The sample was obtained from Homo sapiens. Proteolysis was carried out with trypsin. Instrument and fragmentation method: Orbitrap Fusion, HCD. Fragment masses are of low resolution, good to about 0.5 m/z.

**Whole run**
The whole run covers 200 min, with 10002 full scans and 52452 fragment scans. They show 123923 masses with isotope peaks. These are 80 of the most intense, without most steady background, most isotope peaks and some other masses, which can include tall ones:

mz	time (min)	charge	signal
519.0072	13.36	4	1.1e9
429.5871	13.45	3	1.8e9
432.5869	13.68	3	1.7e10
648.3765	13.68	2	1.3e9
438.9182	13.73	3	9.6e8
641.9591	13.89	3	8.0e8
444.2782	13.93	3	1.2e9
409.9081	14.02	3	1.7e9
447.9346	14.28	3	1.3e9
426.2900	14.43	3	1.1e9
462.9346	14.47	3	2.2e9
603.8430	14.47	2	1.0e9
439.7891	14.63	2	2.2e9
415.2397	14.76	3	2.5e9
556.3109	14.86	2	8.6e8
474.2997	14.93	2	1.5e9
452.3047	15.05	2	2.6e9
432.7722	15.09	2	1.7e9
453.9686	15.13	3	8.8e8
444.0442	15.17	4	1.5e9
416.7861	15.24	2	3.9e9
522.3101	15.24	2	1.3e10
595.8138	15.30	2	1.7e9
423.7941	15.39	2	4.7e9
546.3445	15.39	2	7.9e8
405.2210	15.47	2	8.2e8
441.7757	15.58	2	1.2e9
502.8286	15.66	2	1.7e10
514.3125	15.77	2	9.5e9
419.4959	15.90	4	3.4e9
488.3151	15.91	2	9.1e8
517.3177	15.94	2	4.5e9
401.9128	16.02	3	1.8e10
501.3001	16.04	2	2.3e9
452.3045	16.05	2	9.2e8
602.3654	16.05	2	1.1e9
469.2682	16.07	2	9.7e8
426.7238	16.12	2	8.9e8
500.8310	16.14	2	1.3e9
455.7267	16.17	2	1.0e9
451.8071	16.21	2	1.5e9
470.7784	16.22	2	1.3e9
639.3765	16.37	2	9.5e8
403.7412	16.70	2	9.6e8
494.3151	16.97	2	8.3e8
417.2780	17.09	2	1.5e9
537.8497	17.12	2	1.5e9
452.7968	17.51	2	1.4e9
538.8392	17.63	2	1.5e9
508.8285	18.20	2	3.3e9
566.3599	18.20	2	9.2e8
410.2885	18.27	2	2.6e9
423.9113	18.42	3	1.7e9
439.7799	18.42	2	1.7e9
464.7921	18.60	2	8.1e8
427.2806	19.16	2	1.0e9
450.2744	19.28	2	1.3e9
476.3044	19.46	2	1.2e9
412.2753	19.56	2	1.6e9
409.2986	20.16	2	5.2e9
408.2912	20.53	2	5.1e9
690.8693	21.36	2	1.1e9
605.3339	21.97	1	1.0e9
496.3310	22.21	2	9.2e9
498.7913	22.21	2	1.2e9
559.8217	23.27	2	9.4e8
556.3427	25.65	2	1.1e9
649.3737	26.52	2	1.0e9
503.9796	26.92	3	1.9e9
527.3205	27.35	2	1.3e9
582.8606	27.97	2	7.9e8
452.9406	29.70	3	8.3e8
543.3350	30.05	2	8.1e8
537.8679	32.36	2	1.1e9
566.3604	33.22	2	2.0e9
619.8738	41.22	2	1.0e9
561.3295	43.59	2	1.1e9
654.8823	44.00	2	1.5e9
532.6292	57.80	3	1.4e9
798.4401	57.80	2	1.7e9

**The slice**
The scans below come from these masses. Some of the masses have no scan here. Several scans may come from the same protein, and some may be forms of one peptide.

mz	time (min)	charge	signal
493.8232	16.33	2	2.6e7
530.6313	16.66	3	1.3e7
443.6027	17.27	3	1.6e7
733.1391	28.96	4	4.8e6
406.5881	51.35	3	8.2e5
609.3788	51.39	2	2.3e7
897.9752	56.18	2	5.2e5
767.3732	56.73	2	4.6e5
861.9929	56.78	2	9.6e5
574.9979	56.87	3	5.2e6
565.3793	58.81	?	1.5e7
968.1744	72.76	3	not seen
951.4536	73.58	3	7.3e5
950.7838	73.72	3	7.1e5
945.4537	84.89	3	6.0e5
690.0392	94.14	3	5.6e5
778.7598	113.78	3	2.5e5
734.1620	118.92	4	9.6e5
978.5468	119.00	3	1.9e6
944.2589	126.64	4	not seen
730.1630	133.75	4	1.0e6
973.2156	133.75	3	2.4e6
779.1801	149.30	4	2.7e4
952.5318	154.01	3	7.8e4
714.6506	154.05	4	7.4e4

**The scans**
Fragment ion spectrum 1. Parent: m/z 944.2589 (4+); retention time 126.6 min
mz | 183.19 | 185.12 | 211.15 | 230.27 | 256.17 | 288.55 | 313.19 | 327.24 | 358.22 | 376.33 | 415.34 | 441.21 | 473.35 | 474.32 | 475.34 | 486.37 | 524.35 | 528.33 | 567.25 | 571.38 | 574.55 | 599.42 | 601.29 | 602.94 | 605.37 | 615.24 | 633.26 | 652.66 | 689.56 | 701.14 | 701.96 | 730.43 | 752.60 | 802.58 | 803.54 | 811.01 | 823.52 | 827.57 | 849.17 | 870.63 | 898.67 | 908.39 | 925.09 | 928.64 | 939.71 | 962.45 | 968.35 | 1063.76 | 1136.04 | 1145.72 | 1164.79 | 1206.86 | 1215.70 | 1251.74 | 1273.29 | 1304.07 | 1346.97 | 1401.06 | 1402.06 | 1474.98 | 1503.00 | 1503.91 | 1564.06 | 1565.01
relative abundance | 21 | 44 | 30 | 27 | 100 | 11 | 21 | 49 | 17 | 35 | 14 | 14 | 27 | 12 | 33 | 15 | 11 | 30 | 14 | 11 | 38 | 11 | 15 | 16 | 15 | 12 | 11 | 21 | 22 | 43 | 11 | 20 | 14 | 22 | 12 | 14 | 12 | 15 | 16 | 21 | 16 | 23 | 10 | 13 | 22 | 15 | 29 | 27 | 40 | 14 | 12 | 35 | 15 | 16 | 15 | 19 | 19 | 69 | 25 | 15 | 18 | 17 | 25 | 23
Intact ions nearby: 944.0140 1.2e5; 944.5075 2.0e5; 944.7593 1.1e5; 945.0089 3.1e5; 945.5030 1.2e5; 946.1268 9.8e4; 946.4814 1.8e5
Sequences that fit:
  (+42.01)-AAAANSGSSLPLFDC(+57.02)PTWAGK(+229.16)PPPGLHLDVVK(+229.16): secure, 99%
From: Nuclear inhibitor of protein phosphatase 1 (PPP1R8, Q12972)
Explained peaks:
- b2, 185.12
- b3, 256.17
- b4, 327.24
- y1, 376.33
- b5, 441.21
- y2, 475.34
- b6, 528.33
- b7-H2O, 567.25
- y3, 574.55
- y10²⁺, 652.66
- y4, 689.56
- y11²⁺, 701.14
- y5, 802.58
- y5 13C, 803.54
- y18³⁺, 811.01
- y13²⁺, 908.39
- y6, 939.71
- y22³⁺, 968.35
- y17²⁺, 1136.04
- y9, 1206.86
- y18²⁺, 1215.70
- y19²⁺, 1273.29
- y20²⁺, 1346.97
- y11, 1401.06
- y11 13C, 1402.06

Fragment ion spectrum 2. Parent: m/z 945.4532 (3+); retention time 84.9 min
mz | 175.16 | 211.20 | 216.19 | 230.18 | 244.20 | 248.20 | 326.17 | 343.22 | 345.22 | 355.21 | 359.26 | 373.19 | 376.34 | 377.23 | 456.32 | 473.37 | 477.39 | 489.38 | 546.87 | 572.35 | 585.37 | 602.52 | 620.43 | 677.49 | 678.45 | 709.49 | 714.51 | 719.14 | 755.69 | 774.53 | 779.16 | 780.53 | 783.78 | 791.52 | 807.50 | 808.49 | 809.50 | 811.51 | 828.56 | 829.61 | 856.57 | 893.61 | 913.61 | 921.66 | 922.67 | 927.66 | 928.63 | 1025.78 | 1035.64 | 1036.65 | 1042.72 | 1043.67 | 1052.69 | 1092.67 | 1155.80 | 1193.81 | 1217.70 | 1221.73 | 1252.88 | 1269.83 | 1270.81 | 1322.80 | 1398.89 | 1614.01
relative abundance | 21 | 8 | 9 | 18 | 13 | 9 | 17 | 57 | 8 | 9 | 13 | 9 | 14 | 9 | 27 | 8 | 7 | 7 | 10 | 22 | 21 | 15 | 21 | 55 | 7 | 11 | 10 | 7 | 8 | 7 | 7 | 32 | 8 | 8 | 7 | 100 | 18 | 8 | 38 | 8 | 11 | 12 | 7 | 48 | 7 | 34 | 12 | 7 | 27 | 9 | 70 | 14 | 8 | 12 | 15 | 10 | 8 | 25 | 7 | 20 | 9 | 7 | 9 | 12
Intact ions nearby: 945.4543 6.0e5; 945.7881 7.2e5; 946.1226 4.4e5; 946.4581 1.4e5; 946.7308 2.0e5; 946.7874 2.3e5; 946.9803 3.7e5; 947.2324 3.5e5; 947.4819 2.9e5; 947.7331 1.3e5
Sequences that fit:
  (+229.16)-EFNGMINGETNENIDVNEELPAR: secure, 99%
From: Polycomb protein SUZ12 (SUZ12, Q15022)
Explained peaks:
- y1, 175.16
- y3, 343.22
- b1, 359.26
- y4, 456.32
- b2-NH3, 489.38
- b8²⁺, 546.87
- y5, 585.37
- b3-H2O, 602.52
- b3, 620.43
- b4, 677.49
- b4 13C, 678.45
- y6, 714.51
- b11²⁺, 719.14
- b12-H2O²⁺, 774.53
- a5, 780.53
- b12²⁺, 783.78
- b5-NH3, 791.52
- y14²⁺, 807.50
- b5, 808.49
- b5 13C, 809.50
- y7-NH3, 811.51
- y7, 828.56
- y7 13C, 829.61
- a6, 893.61
- b6, 921.66
- b6 13C, 922.67
- y8, 927.66
- y8 13C, 928.63
- y9-NH3, 1025.78
- b7, 1035.64
- b7 13C, 1036.65
- y9, 1042.72
- y9 13C, 1043.67
- b8, 1092.67
- y10, 1155.80
- a9, 1193.81
- b9, 1221.73
- y11-NH3, 1252.88
- y11, 1269.83
- y11 13C, 1270.81
- b10, 1322.80
- y12, 1398.89
- y14, 1614.01

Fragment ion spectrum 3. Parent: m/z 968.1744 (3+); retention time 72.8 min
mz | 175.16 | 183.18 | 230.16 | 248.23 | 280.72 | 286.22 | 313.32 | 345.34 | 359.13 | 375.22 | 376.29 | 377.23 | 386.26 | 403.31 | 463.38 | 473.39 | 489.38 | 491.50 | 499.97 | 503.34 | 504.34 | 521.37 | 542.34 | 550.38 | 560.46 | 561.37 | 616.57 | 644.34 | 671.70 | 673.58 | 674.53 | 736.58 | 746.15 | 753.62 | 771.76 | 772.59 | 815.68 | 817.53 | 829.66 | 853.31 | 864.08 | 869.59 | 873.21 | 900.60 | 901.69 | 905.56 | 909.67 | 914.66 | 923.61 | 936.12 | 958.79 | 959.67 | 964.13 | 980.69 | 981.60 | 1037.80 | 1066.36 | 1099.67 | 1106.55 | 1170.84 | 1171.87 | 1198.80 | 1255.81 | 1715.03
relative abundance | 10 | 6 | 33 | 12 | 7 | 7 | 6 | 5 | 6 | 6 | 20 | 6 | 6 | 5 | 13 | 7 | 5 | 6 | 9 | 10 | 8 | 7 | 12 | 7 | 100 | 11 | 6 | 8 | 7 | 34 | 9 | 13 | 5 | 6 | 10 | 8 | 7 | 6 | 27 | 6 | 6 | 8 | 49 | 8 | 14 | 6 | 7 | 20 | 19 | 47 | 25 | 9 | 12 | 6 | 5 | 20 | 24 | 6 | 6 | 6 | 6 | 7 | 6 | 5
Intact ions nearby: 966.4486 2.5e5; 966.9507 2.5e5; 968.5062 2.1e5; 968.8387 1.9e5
Sequences that fit:
  (+229.16)-REEGPAETVGSEASDTVEGVLPSK(+229.16): secure, 99%
From: Death-inducer obliterator 1 (DIDO1, Q9BTC0)
Explained peaks:
- y3²⁺, 280.72
- y1, 376.29
- y1 13C, 377.23
- b1, 386.26
- y2, 463.38
- b7²⁺, 499.97
- b8²⁺, 550.38
- y3, 560.46
- y3 13C, 561.37
- a3, 616.57
- b3, 644.34
- y4, 673.58
- y4 13C, 674.53
- b12²⁺, 736.58
- y6, 829.66
- y15²⁺, 853.31
- b15-H2O²⁺, 864.08
- b6, 869.59
- b15²⁺, 873.21
- b16-H2O²⁺, 914.66
- b16²⁺, 923.61
- y7, 958.79
- y7 13C, 959.67
- b17-H2O²⁺, 964.13
- b7-H2O, 980.69
- b18²⁺, 1037.80
- b19²⁺, 1066.36
- b8, 1099.67
- b9, 1198.80

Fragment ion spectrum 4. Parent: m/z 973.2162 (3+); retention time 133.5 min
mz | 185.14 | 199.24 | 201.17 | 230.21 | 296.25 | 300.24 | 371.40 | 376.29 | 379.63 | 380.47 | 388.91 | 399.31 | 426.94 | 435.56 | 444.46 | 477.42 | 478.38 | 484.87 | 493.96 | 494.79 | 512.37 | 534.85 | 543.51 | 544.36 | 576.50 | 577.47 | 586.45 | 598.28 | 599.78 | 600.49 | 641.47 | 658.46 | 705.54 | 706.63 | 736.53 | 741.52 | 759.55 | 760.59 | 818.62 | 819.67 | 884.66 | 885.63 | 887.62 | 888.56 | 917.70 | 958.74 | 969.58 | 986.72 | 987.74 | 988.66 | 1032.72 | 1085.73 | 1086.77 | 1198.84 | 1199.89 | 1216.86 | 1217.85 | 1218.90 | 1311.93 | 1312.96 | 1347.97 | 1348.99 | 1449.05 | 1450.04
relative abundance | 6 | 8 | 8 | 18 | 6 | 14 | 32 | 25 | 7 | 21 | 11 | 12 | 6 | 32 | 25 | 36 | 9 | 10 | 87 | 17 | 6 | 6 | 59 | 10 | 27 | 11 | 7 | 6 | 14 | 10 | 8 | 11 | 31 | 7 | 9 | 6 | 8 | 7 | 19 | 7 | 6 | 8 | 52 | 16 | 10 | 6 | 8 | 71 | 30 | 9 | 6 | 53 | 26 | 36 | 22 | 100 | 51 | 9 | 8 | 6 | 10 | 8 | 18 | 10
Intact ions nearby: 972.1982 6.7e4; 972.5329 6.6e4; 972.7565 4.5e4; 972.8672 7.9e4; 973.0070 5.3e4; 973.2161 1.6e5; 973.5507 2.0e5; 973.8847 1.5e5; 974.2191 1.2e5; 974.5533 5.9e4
Sequences that fit:
  (+229.16)-LNSNTQVVLLSATMPSDVLEVTK(+229.16): secure, 99%
From: Eukaryotic initiation factor 4A-I (EIF4A1, P60842)
Explained peaks:
- y1, 376.29
- b5²⁺, 380.47
- b6²⁺, 444.46
- y2, 477.42
- y2 13C, 478.38
- b7²⁺, 493.96
- b8²⁺, 543.51
- y3, 576.50
- y3 13C, 577.47
- b4-NH3, 641.47
- b4, 658.46
- y4, 705.54
- y4 13C, 706.63
- b5-H2O, 741.52
- b5, 759.55
- y5, 818.62
- y5 13C, 819.67
- b6, 887.62
- b6 13C, 888.56
- y6, 917.70
- b7-NH3, 969.58
- b7, 986.72
- b7 13C, 987.74
- y7, 1032.72
- b8, 1085.73
- b8 13C, 1086.77
- b9, 1198.84
- b9 13C, 1199.89
- y9, 1216.86
- y9 13C, 1217.85
- b10, 1311.93
- b10 13C, 1312.96
- y10, 1347.97
- y10 13C, 1348.99

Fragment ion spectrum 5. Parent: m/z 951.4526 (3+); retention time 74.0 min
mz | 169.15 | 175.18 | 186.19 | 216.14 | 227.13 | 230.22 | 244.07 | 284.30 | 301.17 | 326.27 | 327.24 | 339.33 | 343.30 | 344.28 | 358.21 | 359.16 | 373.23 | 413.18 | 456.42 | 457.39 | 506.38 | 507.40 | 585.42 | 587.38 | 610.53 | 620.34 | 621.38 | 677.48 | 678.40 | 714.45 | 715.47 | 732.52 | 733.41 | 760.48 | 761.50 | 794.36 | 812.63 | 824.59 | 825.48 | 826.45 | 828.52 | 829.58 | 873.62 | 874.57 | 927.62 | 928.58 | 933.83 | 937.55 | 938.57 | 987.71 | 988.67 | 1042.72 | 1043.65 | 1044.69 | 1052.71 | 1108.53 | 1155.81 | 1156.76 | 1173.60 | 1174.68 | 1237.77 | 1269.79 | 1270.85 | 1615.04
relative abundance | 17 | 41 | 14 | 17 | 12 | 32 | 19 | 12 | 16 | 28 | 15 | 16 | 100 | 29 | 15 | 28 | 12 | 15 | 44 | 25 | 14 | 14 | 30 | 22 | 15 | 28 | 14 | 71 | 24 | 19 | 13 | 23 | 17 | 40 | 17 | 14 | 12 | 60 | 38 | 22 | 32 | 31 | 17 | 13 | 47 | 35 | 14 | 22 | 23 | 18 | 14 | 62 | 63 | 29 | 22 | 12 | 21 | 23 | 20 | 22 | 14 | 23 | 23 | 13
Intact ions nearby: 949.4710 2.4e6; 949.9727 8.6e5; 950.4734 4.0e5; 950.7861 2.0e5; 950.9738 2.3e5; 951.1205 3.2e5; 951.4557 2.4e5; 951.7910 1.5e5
Sequences that fit:
  (+229.16)-EFNGM(+15.99)INGETNENIDVNEELPAR via the M+2 peak: probable, 85%
  (+229.16)-EFNGM(+15.99)INGETNENIDVN(+0.98)EELPAR via the M+1 peak: outside chance, 5%
The 1 Da shift has two readings: isotope or deamidation.
From: Polycomb protein SUZ12 (SUZ12, Q15022)
Explained peaks for the leading candidate:
- y1, 175.18
- y3-NH3, 326.27
- b4²⁺, 339.33
- y3, 343.30
- y4, 456.42
- b2, 506.38
- y5, 585.42
- b3, 620.34
- b3 13C, 621.38
- b4, 677.48
- b4 13C, 678.40
- y6, 714.45
- b5, 824.59
- b5 13C, 825.48
- y7, 828.52
- y8, 927.62
- y8 13C, 928.58
- b6, 937.55
- y9, 1042.72
- b8, 1108.53
- y10, 1155.81
- b9 or y22-H2O²⁺, 1237.77
- y11, 1269.79
- y11 13C, 1270.85

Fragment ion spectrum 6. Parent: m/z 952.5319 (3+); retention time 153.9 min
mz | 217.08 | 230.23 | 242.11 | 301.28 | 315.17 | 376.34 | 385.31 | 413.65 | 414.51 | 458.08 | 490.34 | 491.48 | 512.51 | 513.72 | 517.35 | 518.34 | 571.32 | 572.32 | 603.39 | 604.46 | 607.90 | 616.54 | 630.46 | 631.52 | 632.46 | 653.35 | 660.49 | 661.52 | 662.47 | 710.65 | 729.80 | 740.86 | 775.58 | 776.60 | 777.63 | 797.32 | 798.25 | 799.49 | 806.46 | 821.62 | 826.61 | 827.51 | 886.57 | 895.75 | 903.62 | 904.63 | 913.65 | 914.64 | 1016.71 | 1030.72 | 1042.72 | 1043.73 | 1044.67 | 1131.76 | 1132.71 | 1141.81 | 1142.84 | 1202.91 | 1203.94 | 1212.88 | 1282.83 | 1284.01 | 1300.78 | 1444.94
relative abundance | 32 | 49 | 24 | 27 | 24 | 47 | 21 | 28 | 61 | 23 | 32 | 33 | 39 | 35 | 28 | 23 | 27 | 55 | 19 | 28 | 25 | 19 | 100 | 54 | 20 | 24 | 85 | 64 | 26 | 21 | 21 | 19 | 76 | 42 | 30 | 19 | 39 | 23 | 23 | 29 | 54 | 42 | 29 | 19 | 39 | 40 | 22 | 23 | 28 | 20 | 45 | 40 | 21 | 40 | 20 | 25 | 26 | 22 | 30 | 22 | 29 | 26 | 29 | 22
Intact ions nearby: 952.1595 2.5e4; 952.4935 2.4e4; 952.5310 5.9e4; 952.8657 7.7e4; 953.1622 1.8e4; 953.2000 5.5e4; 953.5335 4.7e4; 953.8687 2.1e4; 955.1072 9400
Sequences that fit:
  (+229.16)-ASELPVSEVASILQADLQN(+0.98)GLNK(+229.16): probable, 85%
  (+229.16)-ASELPVSEVASILQADLQNGLN(+0.98)K(+229.16): outside chance, 10%
The peaks do not settle the modification site.
From: Calcium-transporting ATPase type 2C member 1 (ATP2C1, P98194)
Explained peaks for the leading candidate:
- b1, 301.28
- y1, 376.34
- y2, 490.34
- b3, 517.35
- y3, 603.39
- b4, 630.46
- b4 13C, 631.52
- y4, 660.49
- y5, 775.58
- y5 13C, 776.60
- b6, 826.61
- y6-NH3, 886.57
- y6, 903.62
- b7, 913.65
- y7, 1016.71
- b8, 1042.72
- y8, 1131.76
- y8 13C, 1132.71
- b9, 1141.81
- y9, 1202.91
- b10, 1212.88

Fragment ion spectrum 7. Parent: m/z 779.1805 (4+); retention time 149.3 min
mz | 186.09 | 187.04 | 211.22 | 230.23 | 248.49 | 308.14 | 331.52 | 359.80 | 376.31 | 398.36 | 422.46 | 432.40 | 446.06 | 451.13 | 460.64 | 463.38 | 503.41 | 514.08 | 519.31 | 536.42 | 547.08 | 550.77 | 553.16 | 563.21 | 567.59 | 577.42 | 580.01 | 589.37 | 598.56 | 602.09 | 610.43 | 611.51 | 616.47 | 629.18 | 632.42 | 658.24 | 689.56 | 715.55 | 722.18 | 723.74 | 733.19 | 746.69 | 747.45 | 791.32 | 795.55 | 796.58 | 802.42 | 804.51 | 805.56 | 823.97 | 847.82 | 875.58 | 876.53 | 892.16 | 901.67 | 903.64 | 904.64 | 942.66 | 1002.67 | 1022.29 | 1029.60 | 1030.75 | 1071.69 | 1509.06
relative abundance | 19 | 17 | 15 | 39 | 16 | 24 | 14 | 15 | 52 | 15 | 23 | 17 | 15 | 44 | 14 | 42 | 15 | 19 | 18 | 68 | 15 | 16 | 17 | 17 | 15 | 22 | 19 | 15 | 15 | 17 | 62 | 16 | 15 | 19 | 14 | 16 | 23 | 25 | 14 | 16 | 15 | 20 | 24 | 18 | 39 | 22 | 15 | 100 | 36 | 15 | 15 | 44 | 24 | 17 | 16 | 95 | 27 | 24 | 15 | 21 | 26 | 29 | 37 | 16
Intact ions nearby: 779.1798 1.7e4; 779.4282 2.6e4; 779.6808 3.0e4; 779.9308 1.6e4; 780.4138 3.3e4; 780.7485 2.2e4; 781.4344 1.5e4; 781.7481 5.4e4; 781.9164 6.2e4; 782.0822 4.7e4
Sequences that fit:
  (+229.16)-TTAEDGVPAPPLLDPIVQQFGQFSK(+229.16): secure, 99%
From: Death-inducer obliterator 1 (DIDO1, Q9BTC0)
Explained peaks:
- y1, 376.31
- y5²⁺, 398.36
- b2, 432.40
- y2, 463.38
- b3, 503.41
- y3, 610.43
- y3 13C, 611.51
- b4, 632.42
- b13²⁺, 746.69
- b5, 747.45
- y5, 795.55
- y5 13C, 796.58
- b6, 804.51
- b6 13C, 805.56
- a7, 875.58
- b7, 903.64
- b7 13C, 904.64
- y6, 942.66
- y16²⁺, 1022.29
- b9, 1071.69

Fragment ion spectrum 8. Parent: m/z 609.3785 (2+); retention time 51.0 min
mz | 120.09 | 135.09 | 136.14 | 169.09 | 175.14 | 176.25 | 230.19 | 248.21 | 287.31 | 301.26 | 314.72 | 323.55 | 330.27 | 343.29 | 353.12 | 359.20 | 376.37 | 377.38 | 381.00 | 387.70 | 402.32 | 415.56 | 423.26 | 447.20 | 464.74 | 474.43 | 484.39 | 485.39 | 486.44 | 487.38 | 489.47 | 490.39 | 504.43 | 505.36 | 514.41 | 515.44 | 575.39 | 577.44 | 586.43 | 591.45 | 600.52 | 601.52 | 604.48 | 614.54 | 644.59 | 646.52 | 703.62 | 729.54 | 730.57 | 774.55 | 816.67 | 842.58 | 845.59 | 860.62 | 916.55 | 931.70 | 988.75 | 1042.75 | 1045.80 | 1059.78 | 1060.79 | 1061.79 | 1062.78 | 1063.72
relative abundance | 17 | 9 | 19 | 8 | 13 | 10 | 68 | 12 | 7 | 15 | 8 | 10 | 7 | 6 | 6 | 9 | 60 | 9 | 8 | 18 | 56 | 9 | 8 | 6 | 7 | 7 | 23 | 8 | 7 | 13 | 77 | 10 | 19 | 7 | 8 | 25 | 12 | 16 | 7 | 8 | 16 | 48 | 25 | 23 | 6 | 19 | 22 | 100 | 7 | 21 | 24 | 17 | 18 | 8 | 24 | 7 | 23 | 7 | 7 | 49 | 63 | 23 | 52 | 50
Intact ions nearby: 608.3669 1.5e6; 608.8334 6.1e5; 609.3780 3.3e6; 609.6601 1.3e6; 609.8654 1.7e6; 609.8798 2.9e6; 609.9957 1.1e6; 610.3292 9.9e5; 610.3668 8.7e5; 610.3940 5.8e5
Sequences that fit:
  (+229.16)-GDIVDIK(+229.16): secure, 99%
From: Large ribosomal subunit protein eL21 (RPL21, P46778)
Explained peaks:
- b1, 287.31
- y1, 376.37
- y1 13C, 377.38
- b2, 402.32
- a3, 487.38
- y2, 489.47
- y2 13C, 490.39
- b3, 515.44
- prec-H2O²⁺, 600.52
- y3, 604.48
- b4, 614.54
- y4, 703.62
- b5, 729.54
- b5 13C, 730.57
- y5, 816.67
- b6, 842.58
- y6, 931.70

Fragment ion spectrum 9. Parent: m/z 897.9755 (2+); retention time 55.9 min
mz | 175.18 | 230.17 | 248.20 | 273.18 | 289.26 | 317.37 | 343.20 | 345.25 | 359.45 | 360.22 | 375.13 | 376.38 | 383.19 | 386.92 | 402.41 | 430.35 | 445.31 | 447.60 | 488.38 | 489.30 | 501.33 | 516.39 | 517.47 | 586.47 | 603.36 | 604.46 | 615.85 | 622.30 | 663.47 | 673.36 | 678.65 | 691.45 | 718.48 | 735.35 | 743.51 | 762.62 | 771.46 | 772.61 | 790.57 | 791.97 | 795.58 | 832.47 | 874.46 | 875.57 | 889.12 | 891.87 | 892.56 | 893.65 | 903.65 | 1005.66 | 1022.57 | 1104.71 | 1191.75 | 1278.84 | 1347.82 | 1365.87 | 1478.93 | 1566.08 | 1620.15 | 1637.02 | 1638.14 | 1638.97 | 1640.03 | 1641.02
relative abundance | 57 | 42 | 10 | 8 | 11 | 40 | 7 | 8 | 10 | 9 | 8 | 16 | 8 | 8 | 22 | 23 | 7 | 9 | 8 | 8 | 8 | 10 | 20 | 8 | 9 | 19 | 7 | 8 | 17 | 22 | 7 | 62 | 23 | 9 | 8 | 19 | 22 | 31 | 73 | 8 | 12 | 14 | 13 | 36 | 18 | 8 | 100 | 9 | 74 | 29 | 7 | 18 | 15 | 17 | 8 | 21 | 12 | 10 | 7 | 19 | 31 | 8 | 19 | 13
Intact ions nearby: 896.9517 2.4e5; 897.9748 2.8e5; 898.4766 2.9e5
Sequences that fit:
  (+229.16)-SLSSSVLPPSYASDR: secure, 99%
From: RNA demethylase ALKBH5 (ALKBH5, Q6P6C2)
Explained peaks:
- y1, 175.18
- y2-NH3, 273.18
- a1, 289.26
- b1, 317.37
- a2, 402.41
- b2 or y4-H2O, 430.35
- b3, 517.47
- b4-H2O, 586.47
- b4, 604.46
- a5, 663.47
- b5-H2O, 673.36
- b5, 691.45
- a6, 762.62
- b6-H2O, 772.61
- b6, 790.57
- y7, 795.58
- y8-H2O, 874.46
- prec-H2O²⁺, 889.12
- y8, 892.56
- y8 13C, 893.65
- b7, 903.65
- y9, 1005.66
- y10, 1104.71
- y11, 1191.75
- y12, 1278.84
- y13, 1365.87
- y14, 1478.93

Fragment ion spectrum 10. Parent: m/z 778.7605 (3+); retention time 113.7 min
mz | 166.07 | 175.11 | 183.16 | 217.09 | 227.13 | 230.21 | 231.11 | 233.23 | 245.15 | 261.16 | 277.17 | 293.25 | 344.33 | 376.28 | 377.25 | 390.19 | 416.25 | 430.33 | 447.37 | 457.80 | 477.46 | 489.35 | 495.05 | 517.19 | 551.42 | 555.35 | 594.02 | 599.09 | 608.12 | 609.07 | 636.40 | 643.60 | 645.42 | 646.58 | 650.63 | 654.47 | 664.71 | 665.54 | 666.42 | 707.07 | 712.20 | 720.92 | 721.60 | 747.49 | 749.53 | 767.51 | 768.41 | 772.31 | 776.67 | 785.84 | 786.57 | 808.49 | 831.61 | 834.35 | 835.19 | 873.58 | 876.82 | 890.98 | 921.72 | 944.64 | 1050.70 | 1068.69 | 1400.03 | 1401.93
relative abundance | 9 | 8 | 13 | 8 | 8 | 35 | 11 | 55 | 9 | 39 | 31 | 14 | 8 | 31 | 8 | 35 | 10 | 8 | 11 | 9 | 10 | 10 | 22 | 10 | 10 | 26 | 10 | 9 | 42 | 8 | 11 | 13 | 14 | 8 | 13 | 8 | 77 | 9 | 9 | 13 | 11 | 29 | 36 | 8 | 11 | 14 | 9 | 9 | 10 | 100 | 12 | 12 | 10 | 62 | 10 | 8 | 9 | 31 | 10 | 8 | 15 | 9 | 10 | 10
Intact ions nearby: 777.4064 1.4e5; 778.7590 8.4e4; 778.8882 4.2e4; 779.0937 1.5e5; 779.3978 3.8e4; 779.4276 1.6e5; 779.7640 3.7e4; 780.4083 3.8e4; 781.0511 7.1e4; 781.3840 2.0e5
Sequences that fit:
  (+229.16)-TNGK(+229.16)EPELLEPIPYEF: secure, 99%
From: Large ribosomal subunit protein eL21 (RPL21, P46778)
Explained peaks:
- y1, 166.07
- y2-H2O, 277.17
- b4²⁺, 430.33
- b5²⁺, 495.05
- y4, 555.35
- b7²⁺, 608.12
- b8²⁺, 664.71
- b9²⁺, 720.92
- b10-H2O²⁺, 776.67
- b10²⁺, 785.84
- b11²⁺, 834.35
- b12²⁺, 890.98
- b6-NH3, 1068.69

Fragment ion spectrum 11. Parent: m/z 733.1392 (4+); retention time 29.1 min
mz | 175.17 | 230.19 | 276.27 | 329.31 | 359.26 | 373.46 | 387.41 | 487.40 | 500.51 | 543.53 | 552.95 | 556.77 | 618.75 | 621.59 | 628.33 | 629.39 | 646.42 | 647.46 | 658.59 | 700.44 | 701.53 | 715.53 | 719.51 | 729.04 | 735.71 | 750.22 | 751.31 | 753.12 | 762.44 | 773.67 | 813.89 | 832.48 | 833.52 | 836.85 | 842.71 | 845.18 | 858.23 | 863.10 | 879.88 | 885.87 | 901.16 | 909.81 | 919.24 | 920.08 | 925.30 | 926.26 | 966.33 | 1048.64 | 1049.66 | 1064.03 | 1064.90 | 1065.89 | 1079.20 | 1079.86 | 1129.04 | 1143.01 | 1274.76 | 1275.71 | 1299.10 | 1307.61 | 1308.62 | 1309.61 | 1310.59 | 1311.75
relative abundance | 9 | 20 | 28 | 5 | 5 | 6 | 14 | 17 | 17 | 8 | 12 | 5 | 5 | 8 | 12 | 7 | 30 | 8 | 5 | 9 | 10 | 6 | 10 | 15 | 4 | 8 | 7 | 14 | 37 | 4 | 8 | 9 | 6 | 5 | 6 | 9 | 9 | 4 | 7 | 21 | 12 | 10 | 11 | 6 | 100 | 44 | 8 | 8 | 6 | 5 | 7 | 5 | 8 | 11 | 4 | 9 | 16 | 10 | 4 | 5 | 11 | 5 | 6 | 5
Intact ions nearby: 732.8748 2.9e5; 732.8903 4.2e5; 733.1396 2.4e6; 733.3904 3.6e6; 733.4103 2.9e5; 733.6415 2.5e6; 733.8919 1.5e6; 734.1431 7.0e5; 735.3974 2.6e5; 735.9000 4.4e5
Sequences that fit:
  (+229.16)-EGK(+229.16)PEIEGK(+229.16)PESEGEPGSETR: secure, 99%
From: Transcription elongation factor A protein-like 4 (TCEAL4, Q96EI5)
Explained peaks:
- y1, 175.17
- y2, 276.27
- b1, 359.26
- b3²⁺, 387.41
- b5²⁺, 500.51
- b7²⁺, 621.59
- b11³⁺ or y6-H2O, 628.33
- y6, 646.42
- y6 13C, 647.46
- b13³⁺, 700.44
- prec-H2O⁴⁺, 729.04
- b15³⁺, 762.44
- b3, 773.67
- y8, 832.48
- y8 13C, 833.52
- y14²⁺, 845.18
- y20³⁺, 858.23
- b19³⁺, 885.87
- y15²⁺, 909.81
- b20³⁺, 919.24
- y16²⁺, 966.33
- y10, 1048.64
- y18²⁺, 1079.20
- b15²⁺, 1143.01
- y12, 1274.76
- y12 13C, 1275.71

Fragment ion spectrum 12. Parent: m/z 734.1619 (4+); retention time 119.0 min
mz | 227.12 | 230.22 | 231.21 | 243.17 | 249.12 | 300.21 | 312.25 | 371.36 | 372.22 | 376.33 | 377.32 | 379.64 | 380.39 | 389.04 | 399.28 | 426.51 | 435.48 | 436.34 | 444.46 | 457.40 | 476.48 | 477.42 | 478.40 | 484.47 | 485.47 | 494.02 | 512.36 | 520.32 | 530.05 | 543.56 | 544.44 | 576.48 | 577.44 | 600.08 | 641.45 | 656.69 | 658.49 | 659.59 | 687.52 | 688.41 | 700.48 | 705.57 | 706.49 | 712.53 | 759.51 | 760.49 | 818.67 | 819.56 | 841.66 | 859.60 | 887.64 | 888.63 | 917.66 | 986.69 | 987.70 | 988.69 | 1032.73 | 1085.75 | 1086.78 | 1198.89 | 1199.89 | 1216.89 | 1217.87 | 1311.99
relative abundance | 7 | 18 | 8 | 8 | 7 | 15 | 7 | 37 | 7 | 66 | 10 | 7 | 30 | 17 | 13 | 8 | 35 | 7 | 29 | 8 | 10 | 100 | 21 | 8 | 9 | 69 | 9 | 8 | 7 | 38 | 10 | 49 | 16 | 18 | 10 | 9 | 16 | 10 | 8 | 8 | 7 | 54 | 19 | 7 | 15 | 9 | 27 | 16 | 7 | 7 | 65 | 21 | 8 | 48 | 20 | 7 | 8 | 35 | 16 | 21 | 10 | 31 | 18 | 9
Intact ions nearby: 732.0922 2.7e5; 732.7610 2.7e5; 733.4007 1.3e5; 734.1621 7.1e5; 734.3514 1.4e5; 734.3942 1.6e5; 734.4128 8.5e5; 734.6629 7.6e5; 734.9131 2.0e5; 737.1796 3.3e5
Against scan 4, this peptide measures about 15.99 Da heavier. The peaks in common include that scan's y1, y2, y3, y4, y5, y6, y7 and y9.
Sequences that fit:
  (+229.16)-LNSNTQVVLLSATM(+15.99)PSDVLEVTK(+229.16): secure, 99%
From: Eukaryotic initiation factor 4A-I (EIF4A1, P60842)
Explained peaks:
- y1, 376.33
- y1 13C, 377.32
- b5²⁺, 380.39
- b6²⁺, 444.46
- b2, 457.40
- y2, 477.42
- y2 13C, 478.40
- b7²⁺, 494.02
- b8²⁺, 543.56
- y3, 576.48
- y3 13C, 577.44
- b4-NH3, 641.45
- b10²⁺, 656.69
- b4, 658.49
- y4-H2O, 687.52
- y4, 705.57
- y4 13C, 706.49
- b5, 759.51
- b5 13C, 760.49
- y5, 818.67
- y5 13C, 819.56
- b6, 887.64
- b6 13C, 888.63
- y6, 917.66
- b7, 986.69
- b7 13C, 987.70
- y7, 1032.73
- b8, 1085.75
- b8 13C, 1086.78
- b9, 1198.89
- b9 13C, 1199.89
- y9, 1216.89
- y9 13C, 1217.87
- b10, 1311.99

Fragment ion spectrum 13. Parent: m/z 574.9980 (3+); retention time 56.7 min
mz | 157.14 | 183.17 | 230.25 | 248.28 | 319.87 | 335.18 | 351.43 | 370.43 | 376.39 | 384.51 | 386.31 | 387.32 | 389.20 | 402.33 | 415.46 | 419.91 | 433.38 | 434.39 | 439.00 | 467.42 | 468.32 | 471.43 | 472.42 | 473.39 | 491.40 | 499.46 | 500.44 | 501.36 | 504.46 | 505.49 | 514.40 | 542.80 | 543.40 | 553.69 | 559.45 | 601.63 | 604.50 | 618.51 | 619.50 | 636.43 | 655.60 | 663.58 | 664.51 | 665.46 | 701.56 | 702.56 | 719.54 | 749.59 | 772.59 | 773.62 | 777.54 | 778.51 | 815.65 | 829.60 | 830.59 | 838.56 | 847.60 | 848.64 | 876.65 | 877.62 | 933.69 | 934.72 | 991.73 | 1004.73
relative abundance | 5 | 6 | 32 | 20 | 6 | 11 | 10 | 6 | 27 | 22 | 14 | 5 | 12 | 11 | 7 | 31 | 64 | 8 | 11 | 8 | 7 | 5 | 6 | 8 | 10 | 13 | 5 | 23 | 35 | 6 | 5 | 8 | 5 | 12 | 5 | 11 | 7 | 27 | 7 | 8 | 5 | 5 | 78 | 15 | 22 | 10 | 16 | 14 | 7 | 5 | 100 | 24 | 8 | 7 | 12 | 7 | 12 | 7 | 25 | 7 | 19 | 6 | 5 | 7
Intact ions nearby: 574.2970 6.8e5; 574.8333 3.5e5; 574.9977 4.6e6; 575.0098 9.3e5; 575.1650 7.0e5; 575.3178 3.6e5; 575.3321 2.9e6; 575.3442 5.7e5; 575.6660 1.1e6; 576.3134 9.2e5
Sequences that fit:
  (+229.16)-GDVYLVGATNAGK(+229.16): secure, 99%
From: Nitric oxide-associated protein 1 (NOA1, Q8NC60)
Explained peaks:
- y1, 376.39
- b2, 402.33
- y2, 433.38
- y2 13C, 434.39
- b6²⁺, 439.00
- b7²⁺, 467.42
- a3, 473.39
- b3, 501.36
- y3, 504.46
- y3 13C, 505.49
- b9²⁺, 553.69
- b10-H2O²⁺, 601.63
- y4, 618.51
- y4 13C, 619.50
- a4, 636.43
- b4, 664.51
- b4 13C, 665.46
- y5-H2O, 701.56
- y5-H2O 13C, 702.56
- y5, 719.54
- a5, 749.59
- y6-H2O, 772.59
- b5, 777.54
- b5 13C, 778.51
- y7-H2O, 829.60
- y7-NH3, 830.59
- y7, 847.60
- y7 13C, 848.64
- b6, 876.65
- b6 13C, 877.62
- b7, 933.69
- b7 13C, 934.72
- b8, 1004.73

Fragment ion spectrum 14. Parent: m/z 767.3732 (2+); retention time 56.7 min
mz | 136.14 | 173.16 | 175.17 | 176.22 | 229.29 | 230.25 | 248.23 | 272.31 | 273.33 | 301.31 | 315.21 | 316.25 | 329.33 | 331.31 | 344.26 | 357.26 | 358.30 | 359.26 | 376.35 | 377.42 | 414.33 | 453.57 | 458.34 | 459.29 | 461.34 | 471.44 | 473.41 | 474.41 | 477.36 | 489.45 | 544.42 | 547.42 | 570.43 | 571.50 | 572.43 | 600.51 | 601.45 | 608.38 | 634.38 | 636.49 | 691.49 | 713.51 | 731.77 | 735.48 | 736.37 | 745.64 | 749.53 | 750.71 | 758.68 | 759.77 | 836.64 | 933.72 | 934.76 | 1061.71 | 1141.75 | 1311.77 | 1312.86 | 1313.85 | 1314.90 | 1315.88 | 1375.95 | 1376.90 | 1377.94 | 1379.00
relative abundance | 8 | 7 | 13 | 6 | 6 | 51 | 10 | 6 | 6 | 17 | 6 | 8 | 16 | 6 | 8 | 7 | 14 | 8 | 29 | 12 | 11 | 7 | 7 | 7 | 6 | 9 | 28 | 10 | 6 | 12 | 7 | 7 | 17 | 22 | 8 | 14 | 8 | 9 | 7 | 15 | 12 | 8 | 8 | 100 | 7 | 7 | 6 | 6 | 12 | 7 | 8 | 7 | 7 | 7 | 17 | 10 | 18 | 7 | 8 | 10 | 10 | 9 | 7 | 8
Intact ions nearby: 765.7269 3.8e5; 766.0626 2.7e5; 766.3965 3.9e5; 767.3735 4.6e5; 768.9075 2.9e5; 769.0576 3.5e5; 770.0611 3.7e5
Sequences that fit:
  (+229.16)-VC(+57.02)FVTSMM(+15.99)TGR: uncertain, 55%
  (+229.16)-VC(+57.02)FVTSM(+15.99)MTGR: uncertain, 40%
The peaks do not settle the modification site.
From: Retrotransposon-derived protein PEG10 (PEG10, Q86TG7)
Explained peaks for the leading candidate:
- y1, 175.17
- a1, 301.31
- y3-H2O, 315.21
- y3-NH3, 316.25
- b1, 329.33
- a2, 461.34
- b2-H2O, 471.44
- b2, 489.45
- a3, 608.38
- b3, 636.49
- b4, 735.48
- b4 13C, 736.37
- prec-H2O²⁺, 758.68
- b5, 836.64

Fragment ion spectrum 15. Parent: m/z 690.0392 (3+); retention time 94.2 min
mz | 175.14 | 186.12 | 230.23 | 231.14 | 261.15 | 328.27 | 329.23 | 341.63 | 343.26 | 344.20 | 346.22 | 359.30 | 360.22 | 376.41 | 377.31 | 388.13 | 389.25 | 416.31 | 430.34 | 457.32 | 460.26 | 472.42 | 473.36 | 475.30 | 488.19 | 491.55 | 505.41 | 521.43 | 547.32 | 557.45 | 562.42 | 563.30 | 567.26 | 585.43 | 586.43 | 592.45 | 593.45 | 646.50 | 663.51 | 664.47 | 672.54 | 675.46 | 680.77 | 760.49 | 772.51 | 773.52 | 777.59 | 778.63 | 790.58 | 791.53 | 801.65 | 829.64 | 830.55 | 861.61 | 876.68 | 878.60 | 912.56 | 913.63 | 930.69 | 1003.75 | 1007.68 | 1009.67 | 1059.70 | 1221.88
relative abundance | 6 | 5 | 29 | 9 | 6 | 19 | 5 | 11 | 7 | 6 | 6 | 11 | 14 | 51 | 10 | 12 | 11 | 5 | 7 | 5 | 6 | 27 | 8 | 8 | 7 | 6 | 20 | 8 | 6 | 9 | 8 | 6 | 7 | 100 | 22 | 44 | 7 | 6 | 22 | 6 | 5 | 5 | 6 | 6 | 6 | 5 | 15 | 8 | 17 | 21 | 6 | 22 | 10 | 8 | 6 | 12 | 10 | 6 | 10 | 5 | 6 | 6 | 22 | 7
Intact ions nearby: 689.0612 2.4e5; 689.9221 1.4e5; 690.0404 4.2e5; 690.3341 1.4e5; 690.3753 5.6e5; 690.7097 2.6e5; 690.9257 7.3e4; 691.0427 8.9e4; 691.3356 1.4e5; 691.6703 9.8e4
Sequences that fit:
  (+229.16)-ELIPFTEMTNASEK(+229.16): secure, 99%
From: Probable helicase senataxin (SETX, Q7Z333)
Explained peaks:
- b1, 359.30
- y1, 376.41
- y1 13C, 377.31
- b2, 472.42
- b2 13C, 473.36
- y2, 505.41
- b7-H2O²⁺, 521.43
- a3, 557.45
- b3, 585.43
- b3 13C, 586.43
- y3, 592.45
- y3 13C, 593.45
- y4, 663.51
- y5-NH3, 760.49
- y5, 777.59
- y5 13C, 778.63
- a5, 801.65
- b5, 829.64
- b5 13C, 830.55
- y6-NH3, 861.61
- y6, 878.60
- b6-H2O, 912.56
- b6-H2O 13C, 913.63
- b6, 930.69
- y7, 1009.67
- b7, 1059.70

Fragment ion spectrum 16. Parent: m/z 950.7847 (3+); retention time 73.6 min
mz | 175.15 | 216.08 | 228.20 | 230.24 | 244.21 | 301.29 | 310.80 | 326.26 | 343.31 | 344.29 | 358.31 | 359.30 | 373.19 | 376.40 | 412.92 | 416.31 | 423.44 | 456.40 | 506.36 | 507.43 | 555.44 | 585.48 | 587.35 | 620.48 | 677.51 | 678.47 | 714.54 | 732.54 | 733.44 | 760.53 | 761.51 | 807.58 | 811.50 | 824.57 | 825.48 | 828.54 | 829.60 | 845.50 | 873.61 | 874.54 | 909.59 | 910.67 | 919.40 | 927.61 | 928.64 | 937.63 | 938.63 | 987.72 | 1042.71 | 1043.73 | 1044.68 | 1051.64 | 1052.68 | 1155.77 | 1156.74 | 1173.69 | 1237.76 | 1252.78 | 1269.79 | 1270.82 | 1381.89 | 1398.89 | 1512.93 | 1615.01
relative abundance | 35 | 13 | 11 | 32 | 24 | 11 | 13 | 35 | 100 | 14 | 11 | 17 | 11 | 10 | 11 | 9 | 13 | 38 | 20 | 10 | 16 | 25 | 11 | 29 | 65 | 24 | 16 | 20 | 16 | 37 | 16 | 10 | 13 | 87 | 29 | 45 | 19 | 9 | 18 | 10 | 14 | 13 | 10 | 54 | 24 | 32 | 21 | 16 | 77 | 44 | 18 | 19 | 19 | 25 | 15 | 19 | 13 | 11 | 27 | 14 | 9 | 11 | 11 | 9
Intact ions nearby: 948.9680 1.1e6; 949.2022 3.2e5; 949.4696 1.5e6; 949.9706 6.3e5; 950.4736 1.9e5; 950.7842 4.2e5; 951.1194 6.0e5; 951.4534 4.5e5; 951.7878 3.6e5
Compared with scan 2, the neutral mass is about 15.99 Da heavier. Shared peaks include that scan's y5, y6, y7, y8, y9, y10, y11 and y12. Shifted by that mass: that scan's b5 to 824.57, b6 to 937.63, b7 to 1051.64, b9 to 1237.76.
Sequences that fit:
  (+229.16)-EFNGM(+15.99)INGETNENIDVNEELPAR: secure, 99%
From: Polycomb protein SUZ12 (SUZ12, Q15022)
Explained peaks:
- y1, 175.15
- b3²⁺, 310.80
- y3, 343.31
- b1, 359.30
- y4, 456.40
- b2, 506.36
- y5, 585.48
- b3, 620.48
- b4, 677.51
- b4 13C, 678.47
- y6, 714.54
- y14²⁺ or b5-NH3, 807.58
- y7-NH3, 811.50
- b5, 824.57
- b5 13C, 825.48
- y7, 828.54
- y7 13C, 829.60
- y8-H2O or a6, 909.59
- y8, 927.61
- y8 13C, 928.64
- b6, 937.63
- b6 13C, 938.63
- y9, 1042.71
- y9 13C, 1043.73
- b7, 1051.64
- y10, 1155.77
- y10 13C, 1156.74
- b9, 1237.76
- y11-NH3, 1252.78
- y11, 1269.79
- y11 13C, 1270.82
- y12, 1398.89
- y13, 1512.93

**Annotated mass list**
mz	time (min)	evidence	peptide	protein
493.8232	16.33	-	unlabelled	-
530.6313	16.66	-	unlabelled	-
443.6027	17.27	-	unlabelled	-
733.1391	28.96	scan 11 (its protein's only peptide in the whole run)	(+229.16)-EGK(+229.16)PEIEGK(+229.16)PESEGEPGSETR	TCEAL4 (rests on one peptide)
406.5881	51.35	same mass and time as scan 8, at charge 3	(+229.16)-GDIVDIK(+229.16)	RPL21
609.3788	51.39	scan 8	(+229.16)-GDIVDIK(+229.16)	RPL21
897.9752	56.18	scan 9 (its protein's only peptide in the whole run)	(+229.16)-SLSSSVLPPSYASDR	ALKBH5 (rests on one peptide)
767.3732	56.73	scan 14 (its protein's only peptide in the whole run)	(+229.16)-VC(+57.02)FVTSMM(+15.99)TGR (site uncertain)	PEG10 (rests on one peptide)
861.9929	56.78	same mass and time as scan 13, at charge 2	(+229.16)-GDVYLVGATNAGK(+229.16)	NOA1
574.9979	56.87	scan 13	(+229.16)-GDVYLVGATNAGK(+229.16)	NOA1
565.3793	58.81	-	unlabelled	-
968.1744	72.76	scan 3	(+229.16)-REEGPAETVGSEASDTVEGVLPSK(+229.16)	DIDO1
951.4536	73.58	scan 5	(+229.16)-EFNGM(+15.99)INGETNENIDVNEELPAR via the M+2 peak	SUZ12
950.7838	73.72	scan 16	(+229.16)-EFNGM(+15.99)INGETNENIDVNEELPAR	SUZ12
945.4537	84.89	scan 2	(+229.16)-EFNGMINGETNENIDVNEELPAR	SUZ12
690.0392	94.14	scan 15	(+229.16)-ELIPFTEMTNASEK(+229.16)	SETX
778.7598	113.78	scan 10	(+229.16)-TNGK(+229.16)EPELLEPIPYEF	RPL21
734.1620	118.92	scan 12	(+229.16)-LNSNTQVVLLSATM(+15.99)PSDVLEVTK(+229.16)	EIF4A1
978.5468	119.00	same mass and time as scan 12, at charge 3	(+229.16)-LNSNTQVVLLSATM(+15.99)PSDVLEVTK(+229.16)	EIF4A1
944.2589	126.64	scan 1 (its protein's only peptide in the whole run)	(+42.01)-AAAANSGSSLPLFDC(+57.02)PTWAGK(+229.16)PPPGLHLDVVK(+229.16)	PPP1R8 (rests on one peptide)
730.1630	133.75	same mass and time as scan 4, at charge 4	(+229.16)-LNSNTQVVLLSATMPSDVLEVTK(+229.16)	EIF4A1
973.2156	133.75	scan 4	(+229.16)-LNSNTQVVLLSATMPSDVLEVTK(+229.16)	EIF4A1
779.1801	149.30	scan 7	(+229.16)-TTAEDGVPAPPLLDPIVQQFGQFSK(+229.16)	DIDO1
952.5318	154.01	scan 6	(+229.16)-ASELPVSEVASILQADLQN(+0.98)GLNK(+229.16) (site uncertain)	ATP2C1
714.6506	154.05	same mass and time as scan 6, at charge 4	(+229.16)-ASELPVSEVASILQADLQN(+0.98)GLNK(+229.16) (site uncertain)	ATP2C1

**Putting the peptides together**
- Scans 3 and 7: 2 peptides of Death-inducer obliterator 1 (DIDO1, Q9BTC0). These scans cover residues 193-216 and 1348-1372 of its 2240 residues.
- Scans 8 and 10: 2 peptides of Large ribosomal subunit protein eL21 (RPL21, P46778). These scans cover residues 37-43 and 143-158 of its 160 residues.